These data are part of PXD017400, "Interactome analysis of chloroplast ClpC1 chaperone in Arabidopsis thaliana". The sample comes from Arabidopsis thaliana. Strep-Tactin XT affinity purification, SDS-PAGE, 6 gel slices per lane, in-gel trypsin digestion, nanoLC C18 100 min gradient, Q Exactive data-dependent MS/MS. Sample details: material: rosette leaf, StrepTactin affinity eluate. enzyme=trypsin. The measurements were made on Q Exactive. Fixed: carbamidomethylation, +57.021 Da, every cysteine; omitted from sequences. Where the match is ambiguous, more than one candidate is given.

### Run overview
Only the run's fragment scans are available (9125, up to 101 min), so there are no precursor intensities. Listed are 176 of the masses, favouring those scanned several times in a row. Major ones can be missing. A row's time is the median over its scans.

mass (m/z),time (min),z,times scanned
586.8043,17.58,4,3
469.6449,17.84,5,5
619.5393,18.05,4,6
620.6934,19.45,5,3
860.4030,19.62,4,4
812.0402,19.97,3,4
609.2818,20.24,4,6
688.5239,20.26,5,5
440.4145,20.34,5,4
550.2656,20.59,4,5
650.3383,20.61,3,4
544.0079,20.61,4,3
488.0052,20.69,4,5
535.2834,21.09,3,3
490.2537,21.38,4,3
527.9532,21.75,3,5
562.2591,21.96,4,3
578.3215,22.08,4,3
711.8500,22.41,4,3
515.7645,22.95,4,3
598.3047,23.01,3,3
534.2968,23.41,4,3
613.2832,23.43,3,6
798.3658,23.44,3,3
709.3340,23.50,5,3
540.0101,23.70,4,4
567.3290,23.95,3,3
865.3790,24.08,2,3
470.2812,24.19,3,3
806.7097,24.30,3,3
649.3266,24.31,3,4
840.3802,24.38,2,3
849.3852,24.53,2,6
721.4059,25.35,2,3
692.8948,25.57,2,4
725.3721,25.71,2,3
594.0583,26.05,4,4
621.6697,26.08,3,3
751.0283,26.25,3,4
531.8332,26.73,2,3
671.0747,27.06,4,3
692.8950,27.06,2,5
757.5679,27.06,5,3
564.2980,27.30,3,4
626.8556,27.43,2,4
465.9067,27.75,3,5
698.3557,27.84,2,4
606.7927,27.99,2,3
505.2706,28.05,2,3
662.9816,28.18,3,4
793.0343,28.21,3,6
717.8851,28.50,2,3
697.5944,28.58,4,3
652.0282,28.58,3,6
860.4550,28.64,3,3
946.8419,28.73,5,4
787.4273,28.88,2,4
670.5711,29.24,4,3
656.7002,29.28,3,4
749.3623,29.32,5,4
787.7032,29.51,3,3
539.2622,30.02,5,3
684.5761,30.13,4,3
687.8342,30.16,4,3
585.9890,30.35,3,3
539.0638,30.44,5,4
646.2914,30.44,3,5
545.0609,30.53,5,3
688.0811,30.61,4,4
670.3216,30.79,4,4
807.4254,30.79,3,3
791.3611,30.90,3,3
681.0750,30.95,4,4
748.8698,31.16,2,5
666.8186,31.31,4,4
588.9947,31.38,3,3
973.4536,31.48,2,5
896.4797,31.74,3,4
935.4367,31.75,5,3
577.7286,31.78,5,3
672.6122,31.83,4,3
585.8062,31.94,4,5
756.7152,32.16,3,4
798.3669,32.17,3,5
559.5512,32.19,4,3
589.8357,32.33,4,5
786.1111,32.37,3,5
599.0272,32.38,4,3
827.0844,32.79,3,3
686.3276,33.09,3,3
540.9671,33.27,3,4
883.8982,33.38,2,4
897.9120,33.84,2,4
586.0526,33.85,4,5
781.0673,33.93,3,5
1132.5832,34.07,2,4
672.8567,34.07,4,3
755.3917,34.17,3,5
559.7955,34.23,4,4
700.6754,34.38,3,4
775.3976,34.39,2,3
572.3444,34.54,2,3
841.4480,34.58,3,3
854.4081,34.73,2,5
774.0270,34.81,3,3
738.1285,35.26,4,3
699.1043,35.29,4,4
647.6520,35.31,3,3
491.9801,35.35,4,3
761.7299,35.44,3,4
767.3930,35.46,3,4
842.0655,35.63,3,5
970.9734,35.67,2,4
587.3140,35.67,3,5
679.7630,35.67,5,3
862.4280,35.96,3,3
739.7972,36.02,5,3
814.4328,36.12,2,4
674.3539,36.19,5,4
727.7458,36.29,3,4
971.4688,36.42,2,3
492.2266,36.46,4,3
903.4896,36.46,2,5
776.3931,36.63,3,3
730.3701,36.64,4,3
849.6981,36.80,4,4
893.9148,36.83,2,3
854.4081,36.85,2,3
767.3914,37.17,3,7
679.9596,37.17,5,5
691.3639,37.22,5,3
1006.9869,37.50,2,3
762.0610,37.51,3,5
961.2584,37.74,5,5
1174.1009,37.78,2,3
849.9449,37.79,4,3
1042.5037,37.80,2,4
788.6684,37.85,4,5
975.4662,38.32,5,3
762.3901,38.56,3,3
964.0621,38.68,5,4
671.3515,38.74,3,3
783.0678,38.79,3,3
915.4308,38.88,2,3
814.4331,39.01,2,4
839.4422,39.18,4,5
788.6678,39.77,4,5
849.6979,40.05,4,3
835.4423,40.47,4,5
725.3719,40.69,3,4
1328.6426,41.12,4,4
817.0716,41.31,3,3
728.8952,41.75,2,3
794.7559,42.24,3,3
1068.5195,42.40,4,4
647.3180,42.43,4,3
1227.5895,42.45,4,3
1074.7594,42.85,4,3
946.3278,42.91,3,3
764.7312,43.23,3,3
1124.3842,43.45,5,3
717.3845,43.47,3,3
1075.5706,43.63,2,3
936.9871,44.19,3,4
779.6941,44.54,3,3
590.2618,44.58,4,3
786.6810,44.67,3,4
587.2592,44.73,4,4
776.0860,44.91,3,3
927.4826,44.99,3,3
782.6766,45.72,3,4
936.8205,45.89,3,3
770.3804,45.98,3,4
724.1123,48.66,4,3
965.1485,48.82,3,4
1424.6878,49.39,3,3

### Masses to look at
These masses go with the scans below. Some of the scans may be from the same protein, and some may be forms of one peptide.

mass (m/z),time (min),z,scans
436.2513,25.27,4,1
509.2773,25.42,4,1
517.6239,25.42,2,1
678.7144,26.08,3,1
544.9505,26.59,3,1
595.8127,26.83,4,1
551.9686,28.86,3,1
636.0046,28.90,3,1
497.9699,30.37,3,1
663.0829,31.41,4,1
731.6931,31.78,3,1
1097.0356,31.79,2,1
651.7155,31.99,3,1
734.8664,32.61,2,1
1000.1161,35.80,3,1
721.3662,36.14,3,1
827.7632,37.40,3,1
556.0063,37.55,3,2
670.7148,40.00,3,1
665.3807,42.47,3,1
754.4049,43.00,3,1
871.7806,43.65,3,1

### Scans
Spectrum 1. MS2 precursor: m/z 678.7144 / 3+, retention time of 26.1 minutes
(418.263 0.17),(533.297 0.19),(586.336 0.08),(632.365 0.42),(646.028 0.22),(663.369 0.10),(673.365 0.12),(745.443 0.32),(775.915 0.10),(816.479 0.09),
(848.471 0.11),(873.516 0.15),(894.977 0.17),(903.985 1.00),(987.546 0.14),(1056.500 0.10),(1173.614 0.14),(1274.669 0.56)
Candidates:
- VKGTVFKTDANGALVDISAK (very high)
Protein: Small ribosomal subunit protein bS1c (RPS1, Q93VC7)
Explained peaks:
418.263	y(4)
533.297	y(5)
632.365	b(6)
745.443	y(7)
816.479	y(8)
873.516	y(9)
894.977	y(18)-H2O(2+)
903.985	y(18)(2+)
987.546	y(10)
1173.614	y(12)
1274.669	y(13)

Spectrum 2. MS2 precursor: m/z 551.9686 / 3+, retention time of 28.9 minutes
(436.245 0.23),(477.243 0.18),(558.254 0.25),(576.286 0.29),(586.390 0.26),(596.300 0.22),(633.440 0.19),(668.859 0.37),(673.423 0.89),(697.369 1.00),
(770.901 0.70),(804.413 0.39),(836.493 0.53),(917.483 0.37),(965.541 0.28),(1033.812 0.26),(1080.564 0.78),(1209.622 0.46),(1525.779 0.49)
Candidates:
- LFGKQDEYSLQVVK (very high)
Protein: NAD(P)-binding Rossmann-fold superfamily protein (ROQH, F4JSP1)
Explained peaks:
586.390	y(5)
596.300	y(10)-NH3(2+)
668.859	y(11)(2+)
673.423	y(6)
697.369	y(12)(2+)
770.901	y(13)(2+)
836.493	y(7)
965.541	y(8)
1080.564	y(9)

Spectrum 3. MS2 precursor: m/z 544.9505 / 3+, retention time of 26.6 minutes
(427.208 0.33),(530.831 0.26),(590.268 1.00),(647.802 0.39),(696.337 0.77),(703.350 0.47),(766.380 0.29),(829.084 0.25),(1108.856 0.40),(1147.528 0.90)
Candidates:
- LKPFGCNLLYHDR (very high)
Protein: Formate dehydrogenase, chloroplastic/mitochondrial (FDH1, Q9S7E4)
Explained peaks:
427.208	y(3)
590.268	y(4)
647.802	y(10)(2+)
696.337	y(11)(2+)
703.350	b(6)
1147.528	y(9)

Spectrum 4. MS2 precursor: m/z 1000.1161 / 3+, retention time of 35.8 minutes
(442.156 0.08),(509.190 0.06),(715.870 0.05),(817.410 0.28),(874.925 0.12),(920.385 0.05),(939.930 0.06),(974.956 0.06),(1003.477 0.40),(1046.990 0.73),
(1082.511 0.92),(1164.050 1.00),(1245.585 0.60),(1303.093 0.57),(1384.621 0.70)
Candidates:
- MVYDYYASGAEDQWTLQENRNAFAR (high)
Protein: Glycolate oxidase 1 (GLO1, Q9LRR9) (or a close relative)
Explained peaks:
817.410	y(13)(2+)
874.925	y(14)(2+)
974.956	y(16)(2+)
1003.477	y(17)(2+)
1046.990	y(18)(2+)
1082.511	y(19)(2+)
1164.050	y(20)(2+)
1245.585	y(21)(2+)
1303.093	y(22)(2+)
1384.621	y(23)(2+)

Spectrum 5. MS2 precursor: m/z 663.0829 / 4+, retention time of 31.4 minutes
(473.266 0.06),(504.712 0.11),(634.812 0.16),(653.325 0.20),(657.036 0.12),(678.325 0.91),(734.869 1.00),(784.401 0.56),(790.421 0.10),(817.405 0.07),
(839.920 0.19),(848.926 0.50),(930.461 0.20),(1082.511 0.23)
Candidates:
- AVATRMKDHGSGGSIVFMATIASGER (low)
Protein: F28J7.36 protein (F28J7.36, Q9SGI2), if the peptide is right
Explained peaks:
634.812	b(13)(2+)
678.325	b(14)(2+)
734.869	b(15)(2+)
784.401	b(16)(2+)
848.926	b(17)-H2O(2+)
1082.511	y(10)

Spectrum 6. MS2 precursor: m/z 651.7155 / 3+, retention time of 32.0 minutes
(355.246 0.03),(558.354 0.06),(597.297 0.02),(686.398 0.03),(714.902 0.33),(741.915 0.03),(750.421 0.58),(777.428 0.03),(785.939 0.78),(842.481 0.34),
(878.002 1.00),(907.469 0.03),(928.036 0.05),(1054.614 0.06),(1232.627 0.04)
Candidates:
- VVALAAGSNVTLLADQVRR (high)
Protein: 1-deoxy-D-xylulose 5-phosphate reductoisomerase, chloroplastic (DXR, Q9XFS9)
Explained peaks:
558.354	y(4)
686.398	y(12)(2+)
714.902	y(13)(2+)
741.915	y(14)-NH3(2+)
750.421	y(14)(2+)
777.428	y(15)-NH3(2+)
785.939	y(15)(2+)
842.481	y(16)(2+)
878.002	y(17)(2+)
1054.614	y(9)-NH3

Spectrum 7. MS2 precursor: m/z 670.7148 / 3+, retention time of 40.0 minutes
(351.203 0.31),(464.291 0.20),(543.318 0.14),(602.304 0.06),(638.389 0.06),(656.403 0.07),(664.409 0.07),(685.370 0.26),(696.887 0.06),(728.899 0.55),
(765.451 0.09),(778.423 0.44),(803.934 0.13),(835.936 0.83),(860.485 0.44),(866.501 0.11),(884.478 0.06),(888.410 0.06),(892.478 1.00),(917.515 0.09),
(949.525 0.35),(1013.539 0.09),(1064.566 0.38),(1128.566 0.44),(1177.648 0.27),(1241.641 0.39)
Candidates:
- ILIDVSKIDM[+15.9949]TTTVLGFK (very high)
Protein: Glycolate oxidase 1 (GLO1, Q9LRR9)
Explained peaks:
351.203	y(3)
464.291	y(4)
664.409	y(6)
685.370	y(12)(2+)
728.899	y(13)(2+)
765.451	y(7)
778.423	y(14)(2+)
803.934	y(15)-CH4SO(2+)
835.936	y(15)(2+)
860.485	y(16)-CH4SO(2+)
866.501	y(8)
892.478	y(16)(2+)
1013.539	y(9)
1064.566	y(10)-CH4SO
1128.566	y(10)
1177.648	y(11)-CH4SO
1241.641	y(11)

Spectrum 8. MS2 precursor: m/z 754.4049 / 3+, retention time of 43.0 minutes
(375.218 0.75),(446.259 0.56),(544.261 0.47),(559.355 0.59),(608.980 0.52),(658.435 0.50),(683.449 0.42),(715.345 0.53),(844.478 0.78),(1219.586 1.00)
Candidates:
- TKDLGGTSTTQEVVDAVIAKLD (low)
Protein: Isocitrate dehydrogenase [NAD] regulatory subunit 1, mitochondrial (IDH1, Q8LFC0), if the peptide is right
Explained peaks:
375.218	y(3)
446.259	y(4)
559.355	y(5)
844.478	y(8)
1219.586	b(12)

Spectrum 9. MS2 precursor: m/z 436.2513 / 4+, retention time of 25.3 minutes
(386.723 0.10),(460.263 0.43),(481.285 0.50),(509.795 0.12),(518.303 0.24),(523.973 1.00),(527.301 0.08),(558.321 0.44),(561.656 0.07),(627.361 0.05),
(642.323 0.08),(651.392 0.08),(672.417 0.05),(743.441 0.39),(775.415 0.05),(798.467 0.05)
Candidates:
- ATQGRIPVFLDGGVRR (high)
Protein: Glycolate oxidase 1 (GLO1, Q9LRR9)
Explained peaks:
386.723	y(7)(2+)
460.263	y(8)(2+)
481.285	y(13)(3+)
509.795	y(9)(2+)
523.973	y(14)(3+)
527.301	y(5)-NH3
558.321	y(10)(2+)
627.361	b(6)

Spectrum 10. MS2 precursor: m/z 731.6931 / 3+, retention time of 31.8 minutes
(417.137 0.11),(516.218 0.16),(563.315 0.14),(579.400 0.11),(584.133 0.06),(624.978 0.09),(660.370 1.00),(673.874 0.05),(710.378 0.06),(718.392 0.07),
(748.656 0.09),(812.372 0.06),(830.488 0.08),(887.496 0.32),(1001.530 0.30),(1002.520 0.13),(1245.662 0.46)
Candidates:
- DMSTVQNATPFNGVAPSTTVR (high)
Protein: Nitrilase 1 (NIT1, P32961)
Explained peaks:
516.218	b(5)-H2O
563.315	y(5)
660.370	y(6)
887.496	y(9)
1001.530	y(10)
1245.662	y(12)

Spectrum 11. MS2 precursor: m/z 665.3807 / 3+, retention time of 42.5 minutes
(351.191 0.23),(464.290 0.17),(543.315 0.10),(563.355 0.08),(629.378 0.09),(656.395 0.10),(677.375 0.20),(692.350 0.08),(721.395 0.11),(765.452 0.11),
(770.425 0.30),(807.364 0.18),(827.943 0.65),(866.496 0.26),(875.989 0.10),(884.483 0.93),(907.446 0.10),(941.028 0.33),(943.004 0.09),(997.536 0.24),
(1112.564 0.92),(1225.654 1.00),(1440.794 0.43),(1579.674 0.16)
Relative to scan 7, the neutral mass is about 16.00 Da lighter. Shared peaks include scan 7's y(4), y(7) and y(8). Moved by the same mass, divided by the ion's charge: scan 7's y(9) to 997.536, y(10) to 1112.564, y(11) to 1225.654, y(12)(2+) to 677.375, y(14)(2+) to 770.425.
Candidates:
- ILIDVSKIDMTTTVLGFK (very high)
Protein: Glycolate oxidase 1 (GLO1, Q9LRR9)
Explained peaks:
464.290	y(4)
563.355	y(5)
677.375	y(12)(2+)
765.452	y(7)
770.425	y(14)(2+)
827.943	y(15)(2+)
866.496	y(8)
884.483	y(16)(2+)
941.028	y(17)(2+)
997.536	y(9)
1112.564	y(10)
1225.654	y(11)
1440.794	y(13)

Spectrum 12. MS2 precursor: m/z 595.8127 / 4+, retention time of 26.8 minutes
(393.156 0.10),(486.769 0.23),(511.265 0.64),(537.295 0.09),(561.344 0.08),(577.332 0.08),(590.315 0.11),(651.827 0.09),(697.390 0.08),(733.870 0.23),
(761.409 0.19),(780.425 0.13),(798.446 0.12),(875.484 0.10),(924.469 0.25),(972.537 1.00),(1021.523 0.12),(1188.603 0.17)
Candidates:
- VTIVQSSTVYNDTPATIDKAEK (moderate)
- VTIVQSSTVYNDTPATLDKAEK (very low)
The sequence fits with Ile and with Leu.
Protein: Nitrilase 1 (NIT1, P32961) (or a close relative)
Explained peaks (best match):
486.769	y(9)(2+)
537.295	y(10)(2+)
590.315	y(5)
651.827	y(12)(2+)
697.390	b(7)-H2O
798.446	b(8)-H2O
875.484	y(8)
972.537	y(9)
1188.603	y(11)

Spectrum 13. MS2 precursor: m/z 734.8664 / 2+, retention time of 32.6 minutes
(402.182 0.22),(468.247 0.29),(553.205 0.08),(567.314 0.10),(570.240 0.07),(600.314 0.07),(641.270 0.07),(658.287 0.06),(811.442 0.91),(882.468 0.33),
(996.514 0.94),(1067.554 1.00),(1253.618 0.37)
Candidates:
- TNWANAPFVASYK (very high)
Protein: Xyloglucan endotransglucosylase/hydrolase protein 4 (XTH4, Q39099)
Explained peaks:
402.182	b(3)
468.247	y(4)
567.314	y(5)
570.240	b(5)-NH3
641.270	b(6)-NH3
658.287	b(6)
811.442	y(7)
882.468	y(8)
996.514	y(9)
1067.554	y(10)
1253.618	y(11)

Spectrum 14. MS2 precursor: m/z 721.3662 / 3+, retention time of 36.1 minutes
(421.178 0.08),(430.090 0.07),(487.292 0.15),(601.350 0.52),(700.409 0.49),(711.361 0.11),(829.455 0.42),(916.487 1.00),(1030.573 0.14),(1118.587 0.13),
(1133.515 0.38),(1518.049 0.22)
Candidates:
- EKEGQLDEGFLSEVNAQLR (high)
Protein: Uncharacterized protein (At2g21385, A0A654EUS8)
Explained peaks:
601.350	y(5)
700.409	y(6)
829.455	y(7)
916.487	y(8)
1133.515	b(10)

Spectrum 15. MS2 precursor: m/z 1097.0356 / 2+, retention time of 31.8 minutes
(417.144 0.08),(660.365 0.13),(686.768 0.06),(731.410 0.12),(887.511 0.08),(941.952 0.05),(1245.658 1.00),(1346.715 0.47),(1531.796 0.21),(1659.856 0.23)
Candidates:
- DMSTVQNATPFNGVAPSTTVR (high)
Protein: Nitrilase 1 (NIT1, P32961)
Explained peaks:
417.144	b(4)-H2O
660.365	y(6)
731.410	y(7)
1245.658	y(12)
1346.715	y(13)
1531.796	y(15)
1659.856	y(16)

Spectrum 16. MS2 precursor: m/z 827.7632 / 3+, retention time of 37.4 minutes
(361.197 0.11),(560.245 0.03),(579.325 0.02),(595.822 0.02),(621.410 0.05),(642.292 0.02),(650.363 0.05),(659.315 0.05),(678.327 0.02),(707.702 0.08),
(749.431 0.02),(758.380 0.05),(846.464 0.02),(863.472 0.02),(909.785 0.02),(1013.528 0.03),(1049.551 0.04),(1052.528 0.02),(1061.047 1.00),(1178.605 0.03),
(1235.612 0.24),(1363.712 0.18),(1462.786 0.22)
Candidates:
- NFVPGYNQVVKGEWNVAGIAYR (very high)
Protein: Formate dehydrogenase, chloroplastic/mitochondrial (FDH1, Q9S7E4)
Explained peaks:
560.245	PGYNQ internal
579.325	y(5)
650.363	y(6)
659.315	PGYNQV internal
678.327	b(6)
707.702	y(19)(3+)
749.431	y(7)
863.472	y(8)
1049.551	y(9)
1052.528	y(19)-NH3(2+)
1061.047	y(19)(2+)
1178.605	y(10)
1235.612	y(11)
1363.712	y(12)
1462.786	y(13)

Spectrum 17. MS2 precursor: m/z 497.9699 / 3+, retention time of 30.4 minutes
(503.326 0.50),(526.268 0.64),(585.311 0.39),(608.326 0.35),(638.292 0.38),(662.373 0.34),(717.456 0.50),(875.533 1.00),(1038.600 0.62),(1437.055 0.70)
Candidates:
- VLQLYSATILSKR (high)
Protein: Uncharacterized protein (At2g21385, A0A654EUS8)
Explained peaks:
503.326	y(4)
717.456	y(6)
875.533	y(8)
1038.600	y(9)

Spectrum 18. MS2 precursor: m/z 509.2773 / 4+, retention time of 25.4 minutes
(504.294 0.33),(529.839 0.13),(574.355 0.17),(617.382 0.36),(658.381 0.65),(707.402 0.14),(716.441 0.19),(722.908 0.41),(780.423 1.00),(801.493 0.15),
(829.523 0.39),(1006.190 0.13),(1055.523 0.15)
Candidates:
- FVEVDEEQTKLVLSNRK (very high)
Protein: Small ribosomal subunit protein bS1c (RPS1, Q93VC7)
Explained peaks:
504.294	y(4)
529.839	y(9)(2+)
617.382	y(5)
658.381	y(11)(2+)
716.441	y(6)
722.908	y(12)(2+)
780.423	y(13)(2+)
829.523	y(7)

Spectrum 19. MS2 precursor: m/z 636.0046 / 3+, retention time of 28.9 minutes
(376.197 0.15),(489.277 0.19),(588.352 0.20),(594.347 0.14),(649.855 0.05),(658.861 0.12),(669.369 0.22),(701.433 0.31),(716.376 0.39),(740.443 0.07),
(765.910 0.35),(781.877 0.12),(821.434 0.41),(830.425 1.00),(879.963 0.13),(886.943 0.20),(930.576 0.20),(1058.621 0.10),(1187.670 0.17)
Compared with scan 18, the neutral mass is about 128.09 Da lighter. Moved by the same mass, divided by the ion's charge: scan 18's y(4) to 376.197 (y(3) here), y(6) to 588.352 (y(5) here), y(7) to 701.433 (y(6) here), y(11)(2+) to 594.347 (y(10)(2+) here), y(12)(2+) to 658.861 (y(11)(2+) here).
Candidates:
- FVEVDEEQTKLVLSNR (very high)
Protein: Small ribosomal subunit protein bS1c (RPS1, Q93VC7)
Explained peaks:
376.197	y(3)
489.277	y(4)
588.352	y(5)
594.347	y(10)(2+)
649.855	y(11)-H2O(2+)
658.861	y(11)(2+)
701.433	y(6)
716.376	y(12)(2+)
765.910	b(13)(2+)
821.434	y(14)-H2O(2+)
830.425	y(14)(2+)
879.963	y(15)(2+)
930.576	y(8)
1058.621	y(9)
1187.670	y(10)

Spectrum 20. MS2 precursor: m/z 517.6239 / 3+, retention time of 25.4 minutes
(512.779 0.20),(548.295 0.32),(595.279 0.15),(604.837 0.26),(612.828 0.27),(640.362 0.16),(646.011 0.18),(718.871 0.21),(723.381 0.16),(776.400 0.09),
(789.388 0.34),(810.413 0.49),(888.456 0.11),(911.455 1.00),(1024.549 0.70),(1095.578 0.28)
Candidates:
- TLGALALTSKEQYR (very high)
Protein: Acetylornithine aminotransferase, chloroplastic/mitochondrial (WIN1, Q9M8M7)
Explained peaks:
512.779	y(8)(2+)
548.295	y(9)(2+)
595.279	y(4)
604.837	y(10)(2+)
640.362	y(11)(2+)
723.381	y(5)
810.413	y(6)
911.455	y(7)
1024.549	y(8)
1095.578	y(9)

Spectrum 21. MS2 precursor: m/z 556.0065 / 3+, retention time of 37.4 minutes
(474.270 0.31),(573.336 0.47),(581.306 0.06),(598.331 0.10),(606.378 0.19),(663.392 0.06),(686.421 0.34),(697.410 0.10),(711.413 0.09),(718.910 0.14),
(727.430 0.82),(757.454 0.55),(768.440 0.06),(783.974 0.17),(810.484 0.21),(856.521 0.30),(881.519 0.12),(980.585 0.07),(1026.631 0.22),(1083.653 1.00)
Candidates:
- VIGANKGGLVALVEGLR (very high)
Protein: Small ribosomal subunit protein bS1c (RPS1, Q93VC7)
Explained peaks:
474.270	y(4)
573.336	y(5)
606.378	y(12)(2+)
663.392	y(13)(2+)
686.421	y(6)
697.410	b(8)
718.910	y(15)-NH3(2+)
727.430	y(15)(2+)
757.454	y(7)
783.974	y(16)(2+)
810.484	b(9)
856.521	y(8)
980.585	b(11)
1026.631	y(10)
1083.653	y(11)

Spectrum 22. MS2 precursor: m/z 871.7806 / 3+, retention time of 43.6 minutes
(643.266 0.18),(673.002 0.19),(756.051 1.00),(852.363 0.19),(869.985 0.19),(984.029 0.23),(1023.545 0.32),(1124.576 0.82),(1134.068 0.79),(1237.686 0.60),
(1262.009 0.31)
Candidates:
- FSLPSDNTQSWLLTTYLDKDLR (low)
Protein: Probable plastid-lipid-associated protein 1, chloroplastic (PAP1, O81439), if the peptide is right
Explained peaks:
643.266	PSDNTQ internal
756.051	y(19)(3+)
984.029	y(16)(2+)
1023.545	y(8)
1124.576	y(9)
1237.686	y(10)

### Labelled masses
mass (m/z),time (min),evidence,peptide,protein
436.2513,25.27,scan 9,ATQGRIPVFLDGGVRR,GLO1
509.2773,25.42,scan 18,FVEVDEEQTKLVLSNRK,RPS1
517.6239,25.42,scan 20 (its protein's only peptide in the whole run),TLGALALTSKEQYR,WIN1 (rests on one peptide)
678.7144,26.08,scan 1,VKGTVFKTDANGALVDISAK,RPS1
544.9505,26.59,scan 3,LKPFGCNLLYHDR,FDH1
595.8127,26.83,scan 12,VTIVQSSTVYNDTPATIDKAEK (I or L uncertain),NIT1 (or a close relative)
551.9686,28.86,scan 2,LFGKQDEYSLQVVK,ROQH
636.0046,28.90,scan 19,FVEVDEEQTKLVLSNR,RPS1
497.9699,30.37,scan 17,VLQLYSATILSKR,Uncharacterized protein (A0A654EUS8)
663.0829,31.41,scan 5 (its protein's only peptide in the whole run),AVATRMKDHGSGGSIVFMATIASGER (uncertain),"F28J7.36, if the peptide is right (rests on one peptide)"
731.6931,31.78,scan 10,DMSTVQNATPFNGVAPSTTVR,NIT1
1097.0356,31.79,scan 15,DMSTVQNATPFNGVAPSTTVR,NIT1
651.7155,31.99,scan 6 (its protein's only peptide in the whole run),VVALAAGSNVTLLADQVRR,DXR (rests on one peptide)
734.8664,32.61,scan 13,TNWANAPFVASYK,XTH4
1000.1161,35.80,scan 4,MVYDYYASGAEDQWTLQENRNAFAR,GLO1 (or a close relative)
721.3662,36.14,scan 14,EKEGQLDEGFLSEVNAQLR,Uncharacterized protein (A0A654EUS8)
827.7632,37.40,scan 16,NFVPGYNQVVKGEWNVAGIAYR,FDH1
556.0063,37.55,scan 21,VIGANKGGLVALVEGLR,RPS1
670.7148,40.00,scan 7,ILIDVSKIDM[+15.9949]TTTVLGFK,GLO1
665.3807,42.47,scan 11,ILIDVSKIDMTTTVLGFK,GLO1
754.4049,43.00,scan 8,TKDLGGTSTTQEVVDAVIAKLD (uncertain),"IDH1, if the peptide is right"
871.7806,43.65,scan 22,FSLPSDNTQSWLLTTYLDKDLR (uncertain),"PAP1, if the peptide is right"

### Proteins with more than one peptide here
- Scans 1, 18, 19 and 21: 4 peptides of Small ribosomal subunit protein bS1c (RPS1, Q93VC7). These scans cover residues 102-121, 194-210 and 236-252 of its 416 residues.
- Scans 3 and 16: 2 peptides of Formate dehydrogenase, chloroplastic/mitochondrial (FDH1, Q9S7E4). These scans cover residues 170-191 and 216-228 of its 384 residues.
- Scans 4, 7, 9 and 11: 3 peptides of Glycolate oxidase 1 (GLO1, Q9LRR9). These scans cover residues 20-44, 51-68 and 275-290 of its 367 residues. 1 of the peptides could also come from a close relative.
- Scans 10, 12 and 15: 2 peptides of Nitrilase 1 (NIT1, P32961). These scans cover residues 6-48 of its 346 residues. 1 of the peptides could also come from a close relative.
- Scans 14 and 17: 2 peptides of Uncharacterized protein (At2g21385, A0A654EUS8). These scans cover residues 190-208 and 226-238 of its 330 residues.